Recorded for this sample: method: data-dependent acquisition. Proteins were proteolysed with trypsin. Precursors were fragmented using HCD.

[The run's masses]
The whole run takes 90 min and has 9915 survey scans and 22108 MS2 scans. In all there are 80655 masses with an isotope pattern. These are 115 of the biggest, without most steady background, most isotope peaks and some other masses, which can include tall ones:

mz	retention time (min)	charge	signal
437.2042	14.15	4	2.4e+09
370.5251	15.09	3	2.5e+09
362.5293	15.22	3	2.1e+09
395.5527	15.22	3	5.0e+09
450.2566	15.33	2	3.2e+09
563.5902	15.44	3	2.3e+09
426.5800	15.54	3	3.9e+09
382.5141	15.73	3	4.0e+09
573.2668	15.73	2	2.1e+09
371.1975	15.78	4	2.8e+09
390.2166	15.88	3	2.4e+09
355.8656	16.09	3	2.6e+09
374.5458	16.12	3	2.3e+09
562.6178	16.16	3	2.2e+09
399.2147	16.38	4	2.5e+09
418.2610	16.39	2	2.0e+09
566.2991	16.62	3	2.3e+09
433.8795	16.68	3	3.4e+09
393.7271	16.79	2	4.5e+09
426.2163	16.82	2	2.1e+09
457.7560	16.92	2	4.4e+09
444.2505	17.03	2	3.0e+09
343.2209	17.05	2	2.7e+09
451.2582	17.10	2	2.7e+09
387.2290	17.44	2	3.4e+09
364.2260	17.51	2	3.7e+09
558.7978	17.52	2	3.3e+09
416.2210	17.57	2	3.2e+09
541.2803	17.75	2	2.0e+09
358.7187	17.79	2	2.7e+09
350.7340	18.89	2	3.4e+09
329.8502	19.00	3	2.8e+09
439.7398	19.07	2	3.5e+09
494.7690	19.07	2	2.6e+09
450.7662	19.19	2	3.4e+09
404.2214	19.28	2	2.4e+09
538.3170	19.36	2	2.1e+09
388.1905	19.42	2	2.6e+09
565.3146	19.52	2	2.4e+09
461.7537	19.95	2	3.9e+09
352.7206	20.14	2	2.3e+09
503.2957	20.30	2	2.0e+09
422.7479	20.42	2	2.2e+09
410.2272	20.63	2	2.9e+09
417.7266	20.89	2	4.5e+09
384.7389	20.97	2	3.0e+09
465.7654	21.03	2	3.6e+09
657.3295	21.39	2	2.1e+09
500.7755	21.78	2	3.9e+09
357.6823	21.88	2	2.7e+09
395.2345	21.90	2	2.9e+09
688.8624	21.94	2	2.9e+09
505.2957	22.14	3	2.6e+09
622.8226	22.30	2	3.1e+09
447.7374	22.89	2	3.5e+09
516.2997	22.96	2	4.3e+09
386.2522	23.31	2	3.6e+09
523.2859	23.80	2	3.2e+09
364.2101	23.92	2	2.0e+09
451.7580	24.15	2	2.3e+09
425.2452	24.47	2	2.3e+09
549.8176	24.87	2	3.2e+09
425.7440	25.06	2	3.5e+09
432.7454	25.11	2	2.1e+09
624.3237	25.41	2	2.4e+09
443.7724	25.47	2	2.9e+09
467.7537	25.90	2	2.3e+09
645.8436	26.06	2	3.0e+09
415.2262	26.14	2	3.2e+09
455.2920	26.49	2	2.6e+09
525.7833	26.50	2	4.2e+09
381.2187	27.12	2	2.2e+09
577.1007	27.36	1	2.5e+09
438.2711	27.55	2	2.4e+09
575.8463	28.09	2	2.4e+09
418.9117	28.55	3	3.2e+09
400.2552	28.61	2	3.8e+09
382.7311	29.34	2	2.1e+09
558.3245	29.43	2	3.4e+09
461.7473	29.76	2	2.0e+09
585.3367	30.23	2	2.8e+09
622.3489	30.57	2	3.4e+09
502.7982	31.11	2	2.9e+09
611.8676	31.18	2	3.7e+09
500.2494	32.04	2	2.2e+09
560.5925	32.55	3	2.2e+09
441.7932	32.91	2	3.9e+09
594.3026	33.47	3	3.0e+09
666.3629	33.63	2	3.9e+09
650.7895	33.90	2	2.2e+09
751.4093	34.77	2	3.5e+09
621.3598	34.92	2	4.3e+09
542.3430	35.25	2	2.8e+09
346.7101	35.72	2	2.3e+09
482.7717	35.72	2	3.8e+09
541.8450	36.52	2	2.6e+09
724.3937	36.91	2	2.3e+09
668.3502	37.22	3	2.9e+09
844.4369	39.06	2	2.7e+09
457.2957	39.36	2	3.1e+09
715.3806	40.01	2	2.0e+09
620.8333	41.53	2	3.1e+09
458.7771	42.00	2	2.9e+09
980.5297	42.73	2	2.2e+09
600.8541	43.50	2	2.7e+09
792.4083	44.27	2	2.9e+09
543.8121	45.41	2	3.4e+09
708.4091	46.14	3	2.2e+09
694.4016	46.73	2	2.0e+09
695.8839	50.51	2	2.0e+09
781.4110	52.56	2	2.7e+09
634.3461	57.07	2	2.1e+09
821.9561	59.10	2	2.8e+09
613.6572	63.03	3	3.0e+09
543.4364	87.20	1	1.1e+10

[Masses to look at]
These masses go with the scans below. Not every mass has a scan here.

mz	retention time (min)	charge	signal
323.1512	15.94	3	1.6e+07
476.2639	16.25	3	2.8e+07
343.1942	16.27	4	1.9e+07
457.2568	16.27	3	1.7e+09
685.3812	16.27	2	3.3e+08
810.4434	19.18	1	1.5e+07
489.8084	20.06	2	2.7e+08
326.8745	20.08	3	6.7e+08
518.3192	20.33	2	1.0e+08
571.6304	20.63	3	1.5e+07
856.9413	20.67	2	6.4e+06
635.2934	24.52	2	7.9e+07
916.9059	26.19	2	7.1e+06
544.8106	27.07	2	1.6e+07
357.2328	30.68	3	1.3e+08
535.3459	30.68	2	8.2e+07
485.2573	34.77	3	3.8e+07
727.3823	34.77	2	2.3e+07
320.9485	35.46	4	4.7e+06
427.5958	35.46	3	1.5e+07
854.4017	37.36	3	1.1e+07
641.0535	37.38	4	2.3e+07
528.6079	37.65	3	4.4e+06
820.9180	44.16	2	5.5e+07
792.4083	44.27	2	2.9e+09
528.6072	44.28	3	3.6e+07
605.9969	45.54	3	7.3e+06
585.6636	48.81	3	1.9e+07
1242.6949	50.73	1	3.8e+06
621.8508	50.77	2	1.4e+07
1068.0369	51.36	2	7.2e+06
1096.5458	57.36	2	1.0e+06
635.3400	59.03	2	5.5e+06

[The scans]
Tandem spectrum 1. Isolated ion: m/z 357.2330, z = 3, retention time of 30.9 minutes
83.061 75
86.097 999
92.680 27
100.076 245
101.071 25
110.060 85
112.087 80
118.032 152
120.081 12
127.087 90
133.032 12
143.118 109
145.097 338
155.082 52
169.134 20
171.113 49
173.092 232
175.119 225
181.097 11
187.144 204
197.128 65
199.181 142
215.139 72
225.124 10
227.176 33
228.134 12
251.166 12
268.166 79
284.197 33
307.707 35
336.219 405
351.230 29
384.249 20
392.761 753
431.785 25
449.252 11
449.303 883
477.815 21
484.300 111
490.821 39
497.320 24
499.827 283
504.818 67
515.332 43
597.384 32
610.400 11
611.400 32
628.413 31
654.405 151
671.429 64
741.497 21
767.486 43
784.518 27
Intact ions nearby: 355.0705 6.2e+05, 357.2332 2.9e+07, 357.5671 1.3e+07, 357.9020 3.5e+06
What each peak is:
  175.119 y1
  251.166 y4++
  307.707 y5++
  671.429 y6
  336.219 y6++
  784.518 y7
  392.761 y7++
  449.303 y8++
  499.827 y9++
  173.092 b2
  484.300 y4-NH3
  597.384 y5-NH3
  654.405 y6-NH3
  767.486 y7-NH3
  384.249 y7-NH3++
  490.821 y9-H2O++
  155.082 b2-H2O
  268.166 b3-H2O
  145.097 a2
  351.230 precursor-H2O+++
  143.118 int. LG-CO
  171.113 int. LG
  187.144 int. TL-CO
  197.128 int. TL-H2O
  199.181 int. LL-CO
  215.139 int. TL
  227.176 int. LL
  228.134 int. GLG
  284.197 int. LLG
  86.097 imm L/I
  112.087 imm R-NH3
Best hit: ATLLGLGLRR
Probability: 99%
Could also be: none in contention

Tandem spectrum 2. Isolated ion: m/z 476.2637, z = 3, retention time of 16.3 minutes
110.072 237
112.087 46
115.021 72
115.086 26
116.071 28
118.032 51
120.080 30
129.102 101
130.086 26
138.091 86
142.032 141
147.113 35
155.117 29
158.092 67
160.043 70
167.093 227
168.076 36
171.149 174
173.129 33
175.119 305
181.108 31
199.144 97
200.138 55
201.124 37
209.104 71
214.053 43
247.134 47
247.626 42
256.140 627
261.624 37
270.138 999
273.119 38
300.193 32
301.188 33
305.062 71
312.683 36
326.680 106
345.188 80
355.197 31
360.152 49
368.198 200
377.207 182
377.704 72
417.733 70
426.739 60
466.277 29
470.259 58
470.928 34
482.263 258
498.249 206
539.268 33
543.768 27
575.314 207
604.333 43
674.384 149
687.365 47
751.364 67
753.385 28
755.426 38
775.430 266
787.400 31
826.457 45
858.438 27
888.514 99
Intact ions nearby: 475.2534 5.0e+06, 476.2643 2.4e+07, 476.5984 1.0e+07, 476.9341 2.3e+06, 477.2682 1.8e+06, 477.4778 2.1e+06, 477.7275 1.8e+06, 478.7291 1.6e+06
What each peak is:
  175.119 y1
  575.314 y5
  674.384 y6
  775.430 y7
  888.514 y8
  345.188 b3
  539.268 b4
  270.138 b4++
  326.680 b5++
  377.207 b6++
  426.739 b7++
  158.092 y1-NH3
  273.119 y2-NH3
  360.152 y3-NH3
  261.624 b4-NH3++
  368.198 b6-H2O++
  417.733 b7-H2O++
  470.259 precursor-H2O+++
  171.149 int. VV-CO
  173.129 int. TV-CO
  199.144 int. VV
  201.124 int. TV
  300.193 int. TVV
  110.072 imm H
  112.087 imm R-NH3
Best hit: RTSH(+57.02)ITVVVSDR
Probability: 75%
Could also be: none in contention

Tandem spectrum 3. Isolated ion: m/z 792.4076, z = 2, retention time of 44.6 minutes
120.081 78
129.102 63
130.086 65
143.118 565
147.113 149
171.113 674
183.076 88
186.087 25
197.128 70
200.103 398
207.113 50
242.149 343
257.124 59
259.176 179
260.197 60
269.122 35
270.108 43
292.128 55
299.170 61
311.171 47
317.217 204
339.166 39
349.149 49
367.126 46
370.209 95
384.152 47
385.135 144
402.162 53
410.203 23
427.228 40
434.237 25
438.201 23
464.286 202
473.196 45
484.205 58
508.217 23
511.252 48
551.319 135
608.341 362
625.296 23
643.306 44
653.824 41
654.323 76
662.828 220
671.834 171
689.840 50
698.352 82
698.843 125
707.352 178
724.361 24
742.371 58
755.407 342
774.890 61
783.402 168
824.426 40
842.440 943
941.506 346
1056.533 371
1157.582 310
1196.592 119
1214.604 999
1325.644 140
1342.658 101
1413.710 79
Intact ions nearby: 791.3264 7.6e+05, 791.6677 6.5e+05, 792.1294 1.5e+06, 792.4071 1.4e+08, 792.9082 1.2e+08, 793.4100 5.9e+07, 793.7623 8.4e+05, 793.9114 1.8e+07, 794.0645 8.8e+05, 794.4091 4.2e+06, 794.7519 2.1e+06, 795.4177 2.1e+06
What each peak is:
  147.113 y1
  260.197 y2
  317.217 y3
  464.286 y4
  551.319 y5
  608.341 y6
  755.407 y7
  842.440 y8
  941.506 y9
  1056.533 y10
  1157.582 y11
  1214.604 y12
  1342.658 y13
  671.834 y13++
  1413.710 y14
  707.352 y14++
  171.113 b2
  242.149 b3
  370.209 b4
  427.228 b5
  643.306 b7
  742.371 b8
  129.102 y1-H2O
  130.086 y1-NH3
  824.426 y8-H2O
  1196.592 y12-H2O
  1325.644 y13-NH3
  662.828 y13-H2O++
  698.352 y14-H2O++
  698.843 y14-NH3++
  410.203 b5-NH3
  511.252 b6-NH3
  625.296 b7-H2O
  724.361 b8-H2O
  143.118 a2
  783.402 precursor-H2O++
  186.087 int. QG
  200.103 int. AQ
  257.124 int. AQG
  292.128 int. SFG
  349.149 int. GSFG
  402.162 int. QGTD
  120.081 imm F
Best hit: GLAQGTDVSFGSFGLK
Probability: 99%
Could also be: none in contention

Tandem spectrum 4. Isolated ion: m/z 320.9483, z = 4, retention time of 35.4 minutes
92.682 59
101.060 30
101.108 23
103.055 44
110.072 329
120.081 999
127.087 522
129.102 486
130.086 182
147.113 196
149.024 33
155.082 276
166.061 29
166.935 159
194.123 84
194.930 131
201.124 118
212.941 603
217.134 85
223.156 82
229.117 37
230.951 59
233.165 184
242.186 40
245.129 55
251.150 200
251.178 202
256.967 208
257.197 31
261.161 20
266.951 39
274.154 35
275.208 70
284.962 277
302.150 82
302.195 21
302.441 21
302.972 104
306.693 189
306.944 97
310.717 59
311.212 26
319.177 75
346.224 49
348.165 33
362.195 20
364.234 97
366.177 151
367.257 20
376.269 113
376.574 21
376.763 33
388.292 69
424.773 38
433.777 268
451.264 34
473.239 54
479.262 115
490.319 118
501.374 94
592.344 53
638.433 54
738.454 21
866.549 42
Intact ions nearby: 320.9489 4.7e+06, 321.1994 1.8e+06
What each peak is:
  147.113 y1
  275.208 y2
  388.292 y3
  501.374 y4
  638.433 y5
  251.178 y6+++
  866.549 y7
  433.777 y7++
  490.319 y8++
  306.693 y10++++
  155.082 b2
  302.150 b3
  129.102 y1-H2O
  130.086 y1-NH3
  257.197 y2-H2O
  424.773 y7-H2O++
  127.087 a2
  274.154 a3
  201.124 int. ID-CO
  217.134 int. PF-CO
  223.156 int. LH-CO
  229.117 int. ID
  233.165 int. FI-CO
  242.186 int. LK
  245.129 int. PF
  251.150 int. LH
  261.161 int. FI
  364.234 int. LHL
  366.177 int. DLH
  473.239 int. PFID
  479.262 int. IDLH
  101.108 imm K
  110.072 imm H
  120.081 imm F
  306.944 y10++++ isotope
Best hit: GPFIDLHLLKK
Probability: 99%
Could also be: none in contention

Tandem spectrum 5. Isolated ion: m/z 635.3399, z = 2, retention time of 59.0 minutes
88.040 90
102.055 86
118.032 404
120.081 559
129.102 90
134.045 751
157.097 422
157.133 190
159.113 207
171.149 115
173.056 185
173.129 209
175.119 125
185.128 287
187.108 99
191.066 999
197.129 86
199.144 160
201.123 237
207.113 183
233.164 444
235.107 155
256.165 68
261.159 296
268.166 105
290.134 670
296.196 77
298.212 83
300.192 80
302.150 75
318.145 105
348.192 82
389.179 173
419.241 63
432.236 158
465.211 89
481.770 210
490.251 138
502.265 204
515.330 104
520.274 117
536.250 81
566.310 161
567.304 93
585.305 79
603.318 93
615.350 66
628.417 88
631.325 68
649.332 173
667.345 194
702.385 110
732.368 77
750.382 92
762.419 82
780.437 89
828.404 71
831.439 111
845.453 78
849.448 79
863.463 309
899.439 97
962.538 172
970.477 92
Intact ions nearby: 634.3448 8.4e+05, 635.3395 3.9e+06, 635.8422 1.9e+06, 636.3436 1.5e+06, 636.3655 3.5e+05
What each peak is:
  134.045 y1
  191.066 y2
  290.134 y3
  490.251 y5
  261.159 b2
  348.192 b3
  667.345 b6
  173.056 y2-H2O
  649.332 b6-H2O
  762.419 b7-H2O
  863.463 b8-H2O
  962.538 b9-H2O
  233.164 a2
  129.102 int. VG-CO
  157.097 int. VG
  157.133 int. AL-CO
  171.149 int. VV-CO
  173.129 int. TV-CO
  185.128 int. AL
  199.144 int. VV
  201.123 int. TV
  207.113 int. FS-CO
  235.107 int. FS
  256.165 int. VVG
  300.192 int. TVV
  88.040 imm D
  120.081 imm F
Best hit: IFSFTALTVVGD
Probability: 99%
Could also be: none in contention

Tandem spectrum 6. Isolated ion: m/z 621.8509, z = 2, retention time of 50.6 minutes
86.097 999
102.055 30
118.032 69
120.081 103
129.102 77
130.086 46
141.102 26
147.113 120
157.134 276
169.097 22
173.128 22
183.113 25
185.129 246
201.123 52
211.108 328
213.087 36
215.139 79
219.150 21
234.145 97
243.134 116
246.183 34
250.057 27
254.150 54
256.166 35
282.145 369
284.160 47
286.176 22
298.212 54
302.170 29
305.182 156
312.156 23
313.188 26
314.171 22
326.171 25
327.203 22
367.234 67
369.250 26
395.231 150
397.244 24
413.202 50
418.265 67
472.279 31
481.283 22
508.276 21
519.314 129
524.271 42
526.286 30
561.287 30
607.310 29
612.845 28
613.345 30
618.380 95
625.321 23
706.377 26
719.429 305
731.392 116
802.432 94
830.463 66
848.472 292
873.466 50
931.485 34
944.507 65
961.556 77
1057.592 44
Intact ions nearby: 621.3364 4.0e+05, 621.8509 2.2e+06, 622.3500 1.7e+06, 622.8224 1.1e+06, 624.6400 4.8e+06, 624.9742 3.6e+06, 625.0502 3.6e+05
What each peak is:
  147.113 y1
  234.145 y2
  305.182 y3
  418.265 y4
  519.314 y5
  618.380 y6
  719.429 y7
  848.472 y8
  961.556 y9
  481.283 y9++
  211.108 b2
  282.145 b3
  395.231 b4
  524.271 b5
  625.321 b6
  129.102 y1-H2O
  130.086 y1-NH3
  830.463 y8-H2O
  472.279 y9-H2O++
  607.310 b6-H2O
  706.377 b7-H2O
  183.113 a2
  254.150 a3
  367.234 a4
  612.845 precursor-H2O++
  157.134 int. AL-CO
  173.128 int. TV-CO
  185.129 int. AL
  201.123 int. TV
  215.139 int. TI
  243.134 int. LE
  284.160 int. TVT-H2O
  286.176 int. TIA
  302.170 int. TVT
  314.171 int. ALE
  86.097 imm L/I
  102.055 imm E
  613.345 precursor-H2O++ isotope
Best hit: ID(-18.01)ALETVTIASK
Probability: 90%
Could also be: none in contention

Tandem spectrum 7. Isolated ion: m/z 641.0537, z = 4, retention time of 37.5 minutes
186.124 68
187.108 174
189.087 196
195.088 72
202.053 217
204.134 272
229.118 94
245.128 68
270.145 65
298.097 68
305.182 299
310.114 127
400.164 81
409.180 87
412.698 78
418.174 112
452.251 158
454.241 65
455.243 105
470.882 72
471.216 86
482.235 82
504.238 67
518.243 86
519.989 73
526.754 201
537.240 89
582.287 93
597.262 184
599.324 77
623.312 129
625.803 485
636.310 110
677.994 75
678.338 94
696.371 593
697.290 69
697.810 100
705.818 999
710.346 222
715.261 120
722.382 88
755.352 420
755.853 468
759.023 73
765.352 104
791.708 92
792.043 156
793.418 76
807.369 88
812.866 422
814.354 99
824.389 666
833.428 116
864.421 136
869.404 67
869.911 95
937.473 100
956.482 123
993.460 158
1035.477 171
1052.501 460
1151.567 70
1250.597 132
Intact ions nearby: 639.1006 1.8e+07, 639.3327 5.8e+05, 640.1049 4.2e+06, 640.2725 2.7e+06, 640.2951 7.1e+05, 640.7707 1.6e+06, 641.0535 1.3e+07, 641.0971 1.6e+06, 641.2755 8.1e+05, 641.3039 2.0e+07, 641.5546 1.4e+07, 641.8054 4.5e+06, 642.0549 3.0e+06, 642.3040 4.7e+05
What each peak is:
  204.134 y2
  305.182 y3
  452.251 y4
  599.324 y5
  696.371 y6
  833.428 y7
  993.460 y8
  582.287 y9++
  1250.597 y10
  625.803 y10++
  705.818 y11++
  470.882 y11+++
  755.352 y12++
  812.866 y13++
  869.404 y14++
  791.708 y20+++
  189.087 b2
  482.235 b5
  597.262 b6
  710.346 b7
  824.389 b8
  412.698 b8++
  937.473 b9
  1052.501 b10
  526.754 b10++
  1151.567 b11
  186.124 y2-H2O
  187.108 y2-NH3
  270.145 b3-H2O
  807.369 b8-NH3
  1035.477 b10-NH3
  518.243 b10-NH3++
  454.241 a5
  195.088 int. GH
  229.118 int. DL
  245.128 int. PF
  298.097 int. C(+57.02)H
  310.114 int. GHD
  400.164 int. C(+57.02)SK(+42.01)-H2O
  409.180 int. VGHD
  418.174 int. C(+57.02)SK(+42.01)
  471.216 y11+++ isotope
  755.853 y12++ isotope
  792.043 y20+++ isotope
  869.911 y14++ isotope
Best hit: STVGHDLNLDVC(+57.02)SK(+42.01)C(+57.02)HPFFTGK
Probability: 90%
Could also be: none in contention

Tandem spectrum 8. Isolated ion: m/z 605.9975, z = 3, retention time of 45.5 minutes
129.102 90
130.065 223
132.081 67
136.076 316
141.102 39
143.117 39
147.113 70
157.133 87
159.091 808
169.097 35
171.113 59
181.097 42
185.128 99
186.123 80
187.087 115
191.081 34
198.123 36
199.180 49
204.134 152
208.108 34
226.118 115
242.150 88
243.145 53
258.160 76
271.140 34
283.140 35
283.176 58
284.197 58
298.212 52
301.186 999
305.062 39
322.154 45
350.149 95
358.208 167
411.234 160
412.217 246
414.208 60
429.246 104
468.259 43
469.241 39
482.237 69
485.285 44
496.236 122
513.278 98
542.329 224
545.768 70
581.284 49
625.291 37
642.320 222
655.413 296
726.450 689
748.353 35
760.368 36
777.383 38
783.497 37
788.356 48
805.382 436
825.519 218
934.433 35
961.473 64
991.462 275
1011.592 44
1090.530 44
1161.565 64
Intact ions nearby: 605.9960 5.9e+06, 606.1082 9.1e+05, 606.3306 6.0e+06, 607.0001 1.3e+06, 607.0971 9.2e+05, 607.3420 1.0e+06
What each peak is:
  147.113 y1
  204.134 y2
  301.186 y3
  429.246 y4
  542.329 y5
  655.413 y6
  726.450 y7
  825.519 y8
  1011.592 y9
  243.145 b2
  414.208 b4
  513.278 b5
  642.320 b6
  805.382 b7
  991.462 b8
  496.236 b8++
  1090.530 b9
  545.768 b9++
  1161.565 b10
  581.284 b10++
  129.102 y1-H2O
  186.123 y2-H2O
  283.176 y3-H2O
  411.234 y4-H2O
  412.217 y4-NH3
  226.118 b2-NH3
  283.140 b3-NH3
  625.291 b6-NH3
  788.356 b7-NH3
  485.285 a5
  777.383 a7
  143.117 int. VA-CO
  157.133 int. AL-CO
  171.113 int. VA
  185.128 int. AL
  242.150 int. IQ
  271.140 int. GNV
  284.197 int. VAL
  298.212 int. ALI
  322.154 int. YW-CO
  350.149 int. YW
  136.076 imm Y
  159.091 imm W
Best hit: GK(+57.02)GNVEYWVALIQPGK
Probability: 45%
Could also be: (+57.02)-GKGNVEYWVALIQPGK [20%]

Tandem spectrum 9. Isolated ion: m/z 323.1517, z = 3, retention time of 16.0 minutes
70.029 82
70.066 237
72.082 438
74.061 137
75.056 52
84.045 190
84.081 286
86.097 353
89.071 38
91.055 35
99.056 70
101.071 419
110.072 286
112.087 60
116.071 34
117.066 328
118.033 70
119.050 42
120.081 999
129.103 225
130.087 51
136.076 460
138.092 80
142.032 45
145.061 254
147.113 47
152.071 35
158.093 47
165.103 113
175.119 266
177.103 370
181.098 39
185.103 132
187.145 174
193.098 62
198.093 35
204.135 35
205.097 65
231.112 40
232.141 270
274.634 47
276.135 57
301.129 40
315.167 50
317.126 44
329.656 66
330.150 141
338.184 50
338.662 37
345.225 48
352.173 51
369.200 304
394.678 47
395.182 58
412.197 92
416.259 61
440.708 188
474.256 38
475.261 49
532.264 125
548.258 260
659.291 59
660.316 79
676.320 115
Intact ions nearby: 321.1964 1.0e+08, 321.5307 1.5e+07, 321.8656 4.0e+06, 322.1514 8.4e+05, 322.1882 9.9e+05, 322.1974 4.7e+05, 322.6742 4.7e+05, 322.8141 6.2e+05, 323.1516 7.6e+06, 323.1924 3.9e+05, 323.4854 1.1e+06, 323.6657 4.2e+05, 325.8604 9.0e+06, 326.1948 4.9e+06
What each peak is: no assignments
Best hit: unknown

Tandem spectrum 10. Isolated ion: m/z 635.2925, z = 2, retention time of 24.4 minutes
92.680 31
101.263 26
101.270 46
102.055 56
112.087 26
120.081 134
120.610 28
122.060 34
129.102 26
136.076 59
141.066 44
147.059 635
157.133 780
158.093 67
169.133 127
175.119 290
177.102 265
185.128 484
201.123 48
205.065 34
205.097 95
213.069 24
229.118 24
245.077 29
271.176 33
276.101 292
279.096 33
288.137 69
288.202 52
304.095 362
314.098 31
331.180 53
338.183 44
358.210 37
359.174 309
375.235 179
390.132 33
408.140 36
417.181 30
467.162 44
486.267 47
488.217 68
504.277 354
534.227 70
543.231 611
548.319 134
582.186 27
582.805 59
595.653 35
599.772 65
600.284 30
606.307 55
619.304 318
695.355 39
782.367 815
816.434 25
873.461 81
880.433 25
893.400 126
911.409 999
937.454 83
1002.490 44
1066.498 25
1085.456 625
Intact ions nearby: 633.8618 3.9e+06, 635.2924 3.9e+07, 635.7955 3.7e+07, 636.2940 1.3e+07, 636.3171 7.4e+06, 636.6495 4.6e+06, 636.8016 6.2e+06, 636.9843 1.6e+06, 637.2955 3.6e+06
What each peak is: no assignments
Best hit: not identified

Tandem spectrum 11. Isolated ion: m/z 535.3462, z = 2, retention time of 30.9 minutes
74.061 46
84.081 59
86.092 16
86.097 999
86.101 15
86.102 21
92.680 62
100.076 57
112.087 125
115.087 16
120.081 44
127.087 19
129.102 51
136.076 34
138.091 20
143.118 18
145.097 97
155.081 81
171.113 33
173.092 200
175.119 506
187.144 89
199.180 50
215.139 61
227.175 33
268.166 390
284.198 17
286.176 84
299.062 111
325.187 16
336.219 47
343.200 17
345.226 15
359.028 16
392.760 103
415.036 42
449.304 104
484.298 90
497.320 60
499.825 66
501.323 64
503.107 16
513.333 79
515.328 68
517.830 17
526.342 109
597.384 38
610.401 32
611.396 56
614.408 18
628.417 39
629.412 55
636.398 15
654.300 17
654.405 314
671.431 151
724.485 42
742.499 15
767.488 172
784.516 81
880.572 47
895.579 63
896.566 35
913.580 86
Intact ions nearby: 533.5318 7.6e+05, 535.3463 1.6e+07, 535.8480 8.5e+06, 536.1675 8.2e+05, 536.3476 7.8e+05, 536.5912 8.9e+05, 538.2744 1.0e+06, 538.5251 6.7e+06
Same neutral mass as scan 1, in a different charge state and at about the same time. Shared peaks include that scan's b2, y1, y6, y6++, y7, y7++, y8++ and y9++.
What each peak is:
  175.119 y1
  501.323 y4
  614.408 y5
  671.431 y6
  336.219 y6++
  784.516 y7
  392.760 y7++
  449.304 y8++
  499.825 y9++
  173.092 b2
  286.176 b3
  895.579 b9
  484.298 y4-NH3
  597.384 y5-NH3
  654.405 y6-NH3
  767.488 y7-NH3
  880.572 y8-NH3
  155.081 b2-H2O
  268.166 b3-H2O
  145.097 a2
  526.342 precursor-H2O++
  143.118 int. LG-CO
  171.113 int. LG
  187.144 int. TL-CO
  199.180 int. LL-CO
  215.139 int. TL
  227.175 int. LL
  284.198 int. LLG
  74.061 imm T
  86.097 imm L/I
  112.087 imm R-NH3
Best hit: ATLLGLGLRR
Probability: 99%
Could also be: none in contention

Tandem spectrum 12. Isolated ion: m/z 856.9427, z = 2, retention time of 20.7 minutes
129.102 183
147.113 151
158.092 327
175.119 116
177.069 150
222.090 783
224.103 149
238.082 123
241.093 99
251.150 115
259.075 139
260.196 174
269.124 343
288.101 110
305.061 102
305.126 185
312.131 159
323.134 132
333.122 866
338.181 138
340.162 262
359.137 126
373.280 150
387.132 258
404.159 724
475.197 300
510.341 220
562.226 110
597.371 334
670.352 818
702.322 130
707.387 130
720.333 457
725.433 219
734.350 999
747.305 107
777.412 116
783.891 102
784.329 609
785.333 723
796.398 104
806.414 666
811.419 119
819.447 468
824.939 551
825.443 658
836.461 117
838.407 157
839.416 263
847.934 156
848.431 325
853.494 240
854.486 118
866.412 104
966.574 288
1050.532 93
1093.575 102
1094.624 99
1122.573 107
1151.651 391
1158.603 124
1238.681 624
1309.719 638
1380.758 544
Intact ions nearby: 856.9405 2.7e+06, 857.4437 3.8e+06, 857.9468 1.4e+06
What each peak is:
  147.113 y1
  260.196 y2
  373.280 y3
  510.341 y4
  597.371 y5
  725.433 y6
  853.494 y7
  966.574 y8
  1094.624 y9
  1151.651 y10
  1238.681 y11
  1309.719 y12
  1380.758 y13
  333.122 b2
  404.159 b3
  475.197 b4
  562.226 b5
  747.305 b7
  783.891 b14++
  129.102 y1-H2O
  836.461 y7-NH3
  269.124 b2-CH4SO
  340.162 b3-CH4SO
  387.132 b3-NH3
  796.398 b8-CH4SO
  177.069 a1
  305.126 a2
  824.939 precursor-CH4SO++
  847.934 precursor-H2O++
  848.431 precursor-NH3++
  251.150 int. HL
  338.181 int. SHL
  825.443 precursor-CH4SO++ isotope
Best hit: (+57.02)-M(+15.99)QAASGQLQQSHLLK
Probability: 70%
Could also be: none in contention

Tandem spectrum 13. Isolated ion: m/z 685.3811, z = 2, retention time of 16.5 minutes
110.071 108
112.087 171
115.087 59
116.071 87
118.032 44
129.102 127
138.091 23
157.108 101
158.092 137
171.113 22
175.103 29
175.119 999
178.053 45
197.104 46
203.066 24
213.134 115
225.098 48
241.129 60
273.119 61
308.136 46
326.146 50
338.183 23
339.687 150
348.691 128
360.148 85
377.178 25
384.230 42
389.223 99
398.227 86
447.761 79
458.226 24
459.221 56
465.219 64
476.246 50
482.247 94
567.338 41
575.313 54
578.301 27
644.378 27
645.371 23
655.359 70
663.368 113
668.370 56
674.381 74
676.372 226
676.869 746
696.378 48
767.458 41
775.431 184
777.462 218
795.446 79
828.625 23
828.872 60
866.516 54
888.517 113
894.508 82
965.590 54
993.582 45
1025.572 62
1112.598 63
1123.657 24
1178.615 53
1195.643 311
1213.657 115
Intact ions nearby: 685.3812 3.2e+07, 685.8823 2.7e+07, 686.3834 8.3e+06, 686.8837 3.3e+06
What each peak is:
  175.119 y1
  377.178 y3
  476.246 y4
  575.313 y5
  674.381 y6
  775.431 y7
  888.517 y8
  1025.572 y9
  1112.598 y10
  1213.657 y11
  482.247 b4
  696.378 b6
  348.691 b6++
  795.446 b7
  398.227 b7++
  894.508 b8
  447.761 b8++
  993.582 b9
  1195.643 b11
  157.108 y1-H2O
  158.092 y1-NH3
  273.119 y2-NH3
  360.148 y3-NH3
  459.221 y4-NH3
  241.129 b2-NH3
  465.219 b4-NH3
  578.301 b5-NH3
  339.687 b6-H2O++
  389.223 b7-H2O++
  1178.615 b11-NH3
  866.516 a8
  965.590 a9
  676.372 precursor-H2O++
  676.869 precursor-NH3++
  197.104 int. SH-CO
  203.066 int. SD
  225.098 int. SH
  308.136 int. TSH-H2O
  326.146 int. TSH
  338.183 int. SHI
  110.071 imm H
  112.087 imm R-NH3
Best hit: RTSHITVVVSDR
Probability: 99%
Could also be: none in contention

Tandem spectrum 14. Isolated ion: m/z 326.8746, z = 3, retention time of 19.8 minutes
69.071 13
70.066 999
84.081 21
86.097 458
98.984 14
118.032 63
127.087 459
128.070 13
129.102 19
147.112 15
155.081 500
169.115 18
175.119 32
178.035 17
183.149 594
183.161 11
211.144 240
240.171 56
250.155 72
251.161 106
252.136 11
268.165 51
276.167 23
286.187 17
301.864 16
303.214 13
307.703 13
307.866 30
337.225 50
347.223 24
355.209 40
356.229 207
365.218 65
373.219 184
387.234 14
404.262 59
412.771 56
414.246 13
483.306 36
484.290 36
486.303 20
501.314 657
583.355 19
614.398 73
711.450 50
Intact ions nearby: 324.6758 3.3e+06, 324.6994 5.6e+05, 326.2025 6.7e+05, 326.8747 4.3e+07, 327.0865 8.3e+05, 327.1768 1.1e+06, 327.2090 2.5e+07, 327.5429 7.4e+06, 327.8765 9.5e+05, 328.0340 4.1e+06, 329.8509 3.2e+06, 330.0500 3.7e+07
What each peak is:
  147.112 y1
  303.214 y2
  404.262 y3
  501.314 y4
  251.161 y4++
  614.398 y5
  307.703 y5++
  711.450 y6
  356.229 y6++
  412.771 y7++
  307.866 y8+++
  155.081 b2
  268.165 b3
  365.218 b4
  129.102 y1-H2O
  286.187 y2-NH3
  387.234 y3-NH3
  483.306 y4-H2O
  484.290 y4-NH3
  347.223 y6-H2O++
  250.155 b3-H2O
  127.087 a2
  240.171 a3
  337.225 a4
  183.149 int. PI-CO
  211.144 int. PI
  355.209 int. PTR
  70.066 imm P
  84.081 imm K-NH3
  86.097 imm L/I
Best hit: GPIPLPTRK
Probability: 99%
Could also be: none in contention

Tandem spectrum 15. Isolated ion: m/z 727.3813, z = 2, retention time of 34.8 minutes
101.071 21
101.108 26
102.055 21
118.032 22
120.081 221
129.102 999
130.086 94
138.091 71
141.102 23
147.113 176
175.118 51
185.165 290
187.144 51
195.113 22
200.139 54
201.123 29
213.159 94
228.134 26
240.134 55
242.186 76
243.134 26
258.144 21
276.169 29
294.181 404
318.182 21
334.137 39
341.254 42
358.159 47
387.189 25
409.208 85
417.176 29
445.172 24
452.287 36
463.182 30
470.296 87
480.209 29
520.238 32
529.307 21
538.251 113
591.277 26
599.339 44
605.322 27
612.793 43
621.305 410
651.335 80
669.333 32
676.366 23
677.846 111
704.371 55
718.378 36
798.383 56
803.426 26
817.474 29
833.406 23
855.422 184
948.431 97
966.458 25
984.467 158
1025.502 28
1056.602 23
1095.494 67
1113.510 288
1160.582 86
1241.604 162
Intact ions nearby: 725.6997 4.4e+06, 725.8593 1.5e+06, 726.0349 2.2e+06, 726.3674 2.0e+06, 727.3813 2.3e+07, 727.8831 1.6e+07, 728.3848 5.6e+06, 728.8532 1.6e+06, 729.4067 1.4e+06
What each peak is:
  147.113 y1
  294.181 y2
  409.208 y3
  538.251 y4
  651.335 y5
  855.422 y7
  984.467 y8
  1113.510 y9
  1241.604 y10
  621.305 y10++
  677.846 y11++
  213.159 b2
  341.254 b3
  470.296 b4
  599.339 b5
  803.426 b7
  1160.582 b10
  129.102 y1-H2O
  130.086 y1-NH3
  276.169 y2-H2O
  520.238 y4-H2O
  966.458 y8-H2O
  1095.494 y9-H2O
  612.793 y10-NH3++
  669.333 y11-NH3++
  452.287 b4-H2O
  185.165 a2
  718.378 precursor-H2O++
  240.134 int. KE-H2O
  242.186 int. LK
  243.134 int. IE
  258.144 int. KE
  318.182 int. GFI
  334.137 int. EGF
  358.159 int. IED
  387.189 int. KEE
  463.182 int. EEGF
  101.108 imm K
  102.055 imm E
  120.081 imm F
Best hit: VLKEEGFIEDFK
Probability: 99%
Could also be: none in contention

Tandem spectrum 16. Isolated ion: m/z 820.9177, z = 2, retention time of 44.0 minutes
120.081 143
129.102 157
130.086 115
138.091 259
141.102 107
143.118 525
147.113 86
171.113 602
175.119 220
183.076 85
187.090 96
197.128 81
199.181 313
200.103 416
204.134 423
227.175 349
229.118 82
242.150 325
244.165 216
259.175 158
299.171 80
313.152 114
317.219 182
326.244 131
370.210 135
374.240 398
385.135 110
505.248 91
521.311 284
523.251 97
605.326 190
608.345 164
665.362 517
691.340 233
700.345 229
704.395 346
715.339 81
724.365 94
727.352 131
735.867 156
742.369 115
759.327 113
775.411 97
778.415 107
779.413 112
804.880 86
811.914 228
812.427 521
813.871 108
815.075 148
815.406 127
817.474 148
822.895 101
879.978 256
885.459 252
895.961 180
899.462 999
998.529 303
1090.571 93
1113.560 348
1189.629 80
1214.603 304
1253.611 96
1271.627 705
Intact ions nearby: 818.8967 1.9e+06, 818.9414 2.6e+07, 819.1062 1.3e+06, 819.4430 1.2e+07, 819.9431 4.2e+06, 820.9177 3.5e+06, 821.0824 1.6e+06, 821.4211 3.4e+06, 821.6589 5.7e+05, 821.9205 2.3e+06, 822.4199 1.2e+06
What each peak is: no assignments
Best hit: no peptide assigned

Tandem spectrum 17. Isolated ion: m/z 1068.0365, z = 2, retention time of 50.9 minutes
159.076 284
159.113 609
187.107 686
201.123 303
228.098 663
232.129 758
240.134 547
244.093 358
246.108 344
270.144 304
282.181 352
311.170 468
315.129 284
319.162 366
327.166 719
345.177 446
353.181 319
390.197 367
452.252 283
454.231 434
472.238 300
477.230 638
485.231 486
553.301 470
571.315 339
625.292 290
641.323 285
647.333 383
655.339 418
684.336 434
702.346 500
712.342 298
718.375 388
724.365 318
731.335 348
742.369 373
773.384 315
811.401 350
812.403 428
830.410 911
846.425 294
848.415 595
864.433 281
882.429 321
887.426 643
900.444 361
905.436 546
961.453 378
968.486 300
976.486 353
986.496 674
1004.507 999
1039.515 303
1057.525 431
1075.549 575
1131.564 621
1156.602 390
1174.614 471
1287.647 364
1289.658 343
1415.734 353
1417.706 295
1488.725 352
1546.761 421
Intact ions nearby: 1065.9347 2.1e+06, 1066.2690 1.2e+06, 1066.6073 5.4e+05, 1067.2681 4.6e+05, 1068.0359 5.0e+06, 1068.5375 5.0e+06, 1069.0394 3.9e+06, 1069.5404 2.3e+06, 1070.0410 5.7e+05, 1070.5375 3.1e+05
What each peak is:
  232.129 y2
  319.162 y3
  390.197 y4
  477.230 y5
  647.333 y7
  718.375 y8
  846.425 y9
  961.453 y10
  1131.564 y12
  1287.647 y14
  1415.734 y16
  1546.761 y17
  187.107 b2
  848.415 b9
  905.436 b10
  1004.507 b11
  1075.549 b12
  1174.614 b13
  1289.658 b14
  1417.706 b15
  1488.725 b16
  282.181 b3-H2O
  571.315 b6-H2O
  702.346 b7-H2O
  830.410 b9-H2O
  887.426 b10-H2O
  986.496 b11-H2O
  1057.525 b12-H2O
  1156.602 b13-H2O
  159.113 a2
  159.076 int. SA
  201.123 int. SI
  228.098 int. SAS-H2O
  244.093 int. DQ
  246.108 int. SAS
  315.129 int. DQA
  345.177 int. SASV
Best hit: VSISTTMGAGVAVDQAGLSASVN
Probability: 99%
Could also be: none in contention

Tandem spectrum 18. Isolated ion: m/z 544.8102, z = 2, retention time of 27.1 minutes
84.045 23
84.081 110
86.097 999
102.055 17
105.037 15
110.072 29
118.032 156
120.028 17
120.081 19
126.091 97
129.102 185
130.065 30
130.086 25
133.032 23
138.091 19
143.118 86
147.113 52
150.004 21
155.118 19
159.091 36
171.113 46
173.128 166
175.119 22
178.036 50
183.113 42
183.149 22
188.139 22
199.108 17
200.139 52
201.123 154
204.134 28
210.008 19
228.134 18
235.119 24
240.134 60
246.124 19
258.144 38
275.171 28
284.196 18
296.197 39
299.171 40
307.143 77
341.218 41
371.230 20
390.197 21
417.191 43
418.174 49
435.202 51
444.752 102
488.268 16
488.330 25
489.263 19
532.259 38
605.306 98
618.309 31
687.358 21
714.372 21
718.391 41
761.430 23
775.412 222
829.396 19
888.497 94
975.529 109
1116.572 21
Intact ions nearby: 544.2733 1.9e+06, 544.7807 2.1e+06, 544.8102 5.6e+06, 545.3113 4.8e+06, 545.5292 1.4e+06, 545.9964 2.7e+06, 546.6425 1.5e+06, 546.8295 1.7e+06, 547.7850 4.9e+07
What each peak is:
  147.113 y1
  307.143 y2
  435.202 y3
  605.306 y4
  718.391 y5
  775.412 y6
  888.497 y7
  444.752 y7++
  975.529 y8
  488.268 y8++
  201.123 b2
  371.230 b4
  129.102 y1-H2O
  130.086 y1-NH3
  417.191 y3-H2O
  418.174 y3-NH3
  183.113 b2-H2O
  296.197 b3-H2O
  173.128 a2
  171.113 int. LG
  240.134 int. SLG-H2O
  258.144 int. SLG
  284.196 int. LK(+42.01)
  299.171 int. K(+42.01)Q
  341.218 int. GLK(+42.01)
  84.045 imm Q-NH3
  84.081 imm K-NH3
  86.097 imm L/I
  126.091 imm K(ac)-NH3
  143.118 imm K(ac)
Best hit: ISLGLK(+42.01)QC(+57.02)K
Probability: 45%
Could also be: ISLGIK(+42.01)QC(+57.02)K [45%]

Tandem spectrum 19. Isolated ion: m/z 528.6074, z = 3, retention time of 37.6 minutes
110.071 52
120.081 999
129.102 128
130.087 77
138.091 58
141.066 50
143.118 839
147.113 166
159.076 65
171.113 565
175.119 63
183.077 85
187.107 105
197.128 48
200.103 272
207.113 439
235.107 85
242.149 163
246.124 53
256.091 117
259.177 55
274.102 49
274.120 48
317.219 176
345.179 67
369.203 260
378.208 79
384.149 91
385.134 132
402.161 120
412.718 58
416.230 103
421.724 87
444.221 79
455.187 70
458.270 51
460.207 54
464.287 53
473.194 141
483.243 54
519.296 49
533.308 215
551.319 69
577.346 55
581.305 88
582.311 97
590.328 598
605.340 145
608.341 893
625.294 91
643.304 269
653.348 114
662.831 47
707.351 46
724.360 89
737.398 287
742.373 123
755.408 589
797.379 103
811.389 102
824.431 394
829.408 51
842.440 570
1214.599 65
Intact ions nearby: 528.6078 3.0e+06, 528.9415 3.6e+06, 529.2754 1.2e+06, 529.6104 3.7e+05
Same neutral mass as scan 3, at another charge, but 7 min earlier. Shared peaks include scan 3's y3, y4, y5, y6, y7, y8, y12 and y14++.
What each peak is:
  147.113 y1
  317.219 y3
  464.287 y4
  551.319 y5
  608.341 y6
  755.408 y7
  378.208 y7++
  842.440 y8
  421.724 y8++
  1214.599 y12
  707.351 y14++
  171.113 b2
  242.149 b3
  643.304 b7
  742.373 b8
  829.408 b9
  129.102 y1-H2O
  130.087 y1-NH3
  533.308 y5-H2O
  590.328 y6-H2O
  737.398 y7-H2O
  369.203 y7-H2O++
  824.431 y8-H2O
  412.718 y8-H2O++
  662.831 y13-H2O++
  625.294 b7-H2O
  724.360 b8-H2O
  811.389 b9-H2O
  143.118 a2
  141.066 int. GT-H2O
  159.076 int. GT
  187.107 int. VS
  200.103 int. AQ
  207.113 int. SF-CO
  235.107 int. SF
  256.091 int. GTD-H2O
  274.102 int. GTD
  402.161 int. QGTD
  120.081 imm F
Best hit: GLAQGTDVSFGSFGLK
Probability: 99%
Could also be: none in contention

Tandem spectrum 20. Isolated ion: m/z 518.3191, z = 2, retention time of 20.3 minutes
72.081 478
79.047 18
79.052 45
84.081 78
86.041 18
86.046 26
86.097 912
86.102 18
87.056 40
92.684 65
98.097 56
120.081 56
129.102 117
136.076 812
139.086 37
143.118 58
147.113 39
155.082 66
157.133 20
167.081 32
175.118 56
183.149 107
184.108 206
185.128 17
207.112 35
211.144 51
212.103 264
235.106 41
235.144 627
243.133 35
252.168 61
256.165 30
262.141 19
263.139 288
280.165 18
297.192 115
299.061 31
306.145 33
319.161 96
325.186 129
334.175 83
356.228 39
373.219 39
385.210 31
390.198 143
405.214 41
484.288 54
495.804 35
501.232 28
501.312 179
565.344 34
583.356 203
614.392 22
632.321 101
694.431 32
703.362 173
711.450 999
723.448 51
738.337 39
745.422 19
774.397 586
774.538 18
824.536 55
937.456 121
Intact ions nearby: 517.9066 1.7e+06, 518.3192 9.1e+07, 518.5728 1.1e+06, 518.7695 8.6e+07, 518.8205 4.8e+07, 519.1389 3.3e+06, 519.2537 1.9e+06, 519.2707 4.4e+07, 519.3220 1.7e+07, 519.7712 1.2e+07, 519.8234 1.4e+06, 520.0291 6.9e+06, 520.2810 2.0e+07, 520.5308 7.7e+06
Compared with scan 14, this peptide measures about 57.02 Da heavier. Recurring here: that scan's y1, y4, y5, y6 and y6++. Moved by the same mass: that scan's b2 to 212.103, b3 to 325.186.
What each peak is:
  147.113 y1
  501.312 y4
  614.392 y5
  711.450 y6
  356.228 y6++
  824.536 y7
  212.103 b2
  325.186 b3
  129.102 y1-H2O
  484.288 y4-NH3
  87.056 a1
  184.108 a2
  297.192 a3
  565.344 int. PLPTR
  84.081 imm K-NH3
  86.097 imm L/I
Best hit: (+57.02)-GPIPLPTRK
Probability: 65%
Could also be: none in contention

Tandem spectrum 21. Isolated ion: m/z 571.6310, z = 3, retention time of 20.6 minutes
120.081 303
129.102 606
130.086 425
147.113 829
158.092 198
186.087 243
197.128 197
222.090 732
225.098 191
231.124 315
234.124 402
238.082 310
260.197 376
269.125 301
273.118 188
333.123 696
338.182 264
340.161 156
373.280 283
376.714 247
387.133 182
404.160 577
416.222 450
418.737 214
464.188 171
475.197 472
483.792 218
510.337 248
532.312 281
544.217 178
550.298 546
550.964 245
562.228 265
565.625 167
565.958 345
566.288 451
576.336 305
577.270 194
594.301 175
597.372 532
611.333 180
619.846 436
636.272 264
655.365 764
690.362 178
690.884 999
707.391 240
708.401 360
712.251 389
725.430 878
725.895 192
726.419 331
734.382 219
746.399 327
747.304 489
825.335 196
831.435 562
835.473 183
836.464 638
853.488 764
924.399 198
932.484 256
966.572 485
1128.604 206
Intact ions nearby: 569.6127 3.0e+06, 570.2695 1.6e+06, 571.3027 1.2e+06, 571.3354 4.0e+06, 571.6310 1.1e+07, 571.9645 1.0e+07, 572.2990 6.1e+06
What each peak is:
  147.113 y1
  260.197 y2
  373.280 y3
  510.337 y4
  597.372 y5
  725.430 y6
  853.488 y7
  966.572 y8
  483.792 y8++
  619.846 y11++
  655.365 y12++
  690.884 y13++
  333.123 b2
  404.160 b3
  475.197 b4
  562.228 b5
  747.304 b7
  129.102 y1-H2O
  130.086 y1-NH3
  708.401 y6-NH3
  835.473 y7-H2O
  836.464 y7-NH3
  418.737 y7-NH3++
  611.333 y11-NH3++
  746.399 y14-NH3++
  269.125 b2-CH4SO
  340.161 b3-CH4SO
  387.133 b3-NH3
  544.217 b5-H2O
  550.298 precursor-CH4SO+++
  565.625 precursor-H2O+++
  565.958 precursor-NH3+++
  158.092 int. GQ-CO
  186.087 int. GQ
  225.098 int. SH
  273.118 int. SGQ
  338.182 int. SHL
  566.288 precursor-NH3+++ isotope
Best hit: (+57.02)-M(+15.99)QAASGQLQQSHLLK
Probability: 70%
Could also be: none in contention

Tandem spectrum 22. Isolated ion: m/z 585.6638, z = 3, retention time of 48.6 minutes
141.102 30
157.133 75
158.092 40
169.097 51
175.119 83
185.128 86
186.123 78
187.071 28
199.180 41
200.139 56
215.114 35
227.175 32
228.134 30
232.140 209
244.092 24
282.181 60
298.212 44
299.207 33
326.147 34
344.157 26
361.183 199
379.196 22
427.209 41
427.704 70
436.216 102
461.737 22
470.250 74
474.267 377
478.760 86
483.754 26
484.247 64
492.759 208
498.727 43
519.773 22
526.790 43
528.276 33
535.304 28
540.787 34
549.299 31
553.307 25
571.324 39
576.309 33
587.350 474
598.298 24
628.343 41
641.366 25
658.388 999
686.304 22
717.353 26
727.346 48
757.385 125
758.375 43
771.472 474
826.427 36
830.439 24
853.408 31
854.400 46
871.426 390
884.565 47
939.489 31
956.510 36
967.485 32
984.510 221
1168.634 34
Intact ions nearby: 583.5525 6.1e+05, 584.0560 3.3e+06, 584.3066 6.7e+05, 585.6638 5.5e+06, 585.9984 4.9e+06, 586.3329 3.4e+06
What each peak is:
  175.119 y1
  232.140 y2
  361.183 y3
  474.267 y4
  587.350 y5
  658.388 y6
  771.472 y7
  299.207 b2
  571.324 b5
  628.343 b6
  757.385 b7
  379.196 b7++
  871.426 b8
  436.216 b8++
  984.510 b9
  492.759 b9++
  549.299 b10++
  1168.634 b11
  641.366 b12++
  158.092 y1-NH3
  215.114 y2-NH3
  344.157 y3-NH3
  282.181 b2-NH3
  141.102 b2-H2O++
  553.307 b5-H2O
  853.408 b8-H2O
  854.400 b8-NH3
  427.209 b8-H2O++
  427.704 b8-NH3++
  967.485 b9-NH3
  483.754 b9-H2O++
  484.247 b9-NH3++
  540.787 b10-NH3++
  576.309 b11-NH3++
  956.510 a9
  157.133 int. LA-CO
  185.128 int. LA
  187.071 int. GE
  199.180 int. LL-CO
  200.139 int. NL-CO
  227.175 int. LL
  228.134 int. NL
  244.092 int. EN
  298.212 int. LLA
Best hit: LK(+57.02)GNTGENLLALLEGR
Probability: 45%
Could also be: (+57.02)-LKGNTGENLLALLEGR [25%]

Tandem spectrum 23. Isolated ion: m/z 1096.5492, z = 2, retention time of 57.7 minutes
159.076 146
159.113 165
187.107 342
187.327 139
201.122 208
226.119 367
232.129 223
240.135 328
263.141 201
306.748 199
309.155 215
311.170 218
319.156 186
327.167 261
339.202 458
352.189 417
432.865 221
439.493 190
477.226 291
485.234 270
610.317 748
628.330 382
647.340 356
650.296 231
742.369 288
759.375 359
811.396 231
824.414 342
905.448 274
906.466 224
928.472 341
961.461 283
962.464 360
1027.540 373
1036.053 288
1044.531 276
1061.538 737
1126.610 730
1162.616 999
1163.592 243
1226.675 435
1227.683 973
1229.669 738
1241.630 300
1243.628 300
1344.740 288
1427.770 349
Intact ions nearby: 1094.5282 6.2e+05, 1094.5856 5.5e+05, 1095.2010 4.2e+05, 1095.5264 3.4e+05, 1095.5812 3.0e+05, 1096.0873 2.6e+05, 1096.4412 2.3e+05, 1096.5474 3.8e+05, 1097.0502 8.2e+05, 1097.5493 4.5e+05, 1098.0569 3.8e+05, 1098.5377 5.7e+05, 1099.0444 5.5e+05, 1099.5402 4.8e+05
What each peak is:
  232.129 y2
  319.156 y3
  477.226 y5
  647.340 y7
  961.461 y10
  905.448 b9
  962.464 b10
  1061.538 b11
  226.119 b2-H2O
  339.202 b3-H2O
  628.330 b6-H2O
  759.375 b7-H2O
Best hit: (+57.02)-VSISTTMGAGVAVDQAGLSASVN
Probability: 40%
Could also be: none in contention

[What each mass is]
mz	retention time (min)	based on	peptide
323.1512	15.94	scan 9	no label
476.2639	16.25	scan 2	RTSH(+57.02)ITVVVSDR (uncertain)
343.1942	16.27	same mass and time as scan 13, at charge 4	RTSHITVVVSDR
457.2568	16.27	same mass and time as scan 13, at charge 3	RTSHITVVVSDR
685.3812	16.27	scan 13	RTSHITVVVSDR
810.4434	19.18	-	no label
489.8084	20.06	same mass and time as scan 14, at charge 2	GPIPLPTRK
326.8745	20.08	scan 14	GPIPLPTRK
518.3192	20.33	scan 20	(+57.02)-GPIPLPTRK (uncertain)
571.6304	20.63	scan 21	(+57.02)-M(+15.99)QAASGQLQQSHLLK (uncertain)
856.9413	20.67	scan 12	(+57.02)-M(+15.99)QAASGQLQQSHLLK (uncertain)
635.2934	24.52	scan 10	no label
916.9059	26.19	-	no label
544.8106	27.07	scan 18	ISLGLK(+42.01)QC(+57.02)K (I or L uncertain)
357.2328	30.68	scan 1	ATLLGLGLRR
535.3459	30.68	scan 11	ATLLGLGLRR
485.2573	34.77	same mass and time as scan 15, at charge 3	VLKEEGFIEDFK
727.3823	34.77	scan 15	VLKEEGFIEDFK
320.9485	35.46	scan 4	GPFIDLHLLKK
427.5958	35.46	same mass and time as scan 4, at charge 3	GPFIDLHLLKK
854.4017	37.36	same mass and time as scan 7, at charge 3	STVGHDLNLDVC(+57.02)SK(+42.01)C(+57.02)HPFFTGK
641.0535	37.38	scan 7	STVGHDLNLDVC(+57.02)SK(+42.01)C(+57.02)HPFFTGK
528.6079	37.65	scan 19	GLAQGTDVSFGSFGLK
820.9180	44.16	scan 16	no label
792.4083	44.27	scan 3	GLAQGTDVSFGSFGLK
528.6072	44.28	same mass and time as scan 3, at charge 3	GLAQGTDVSFGSFGLK
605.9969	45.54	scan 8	GK(+57.02)GNVEYWVALIQPGK (only a guess)
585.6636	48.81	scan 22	LK(+57.02)GNTGENLLALLEGR (only a guess)
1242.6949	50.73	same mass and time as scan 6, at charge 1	ID(-18.01)ALETVTIASK
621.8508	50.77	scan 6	ID(-18.01)ALETVTIASK
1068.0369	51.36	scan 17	VSISTTMGAGVAVDQAGLSASVN
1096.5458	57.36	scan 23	(+57.02)-VSISTTMGAGVAVDQAGLSASVN (only a guess)
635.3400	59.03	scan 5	IFSFTALTVVGD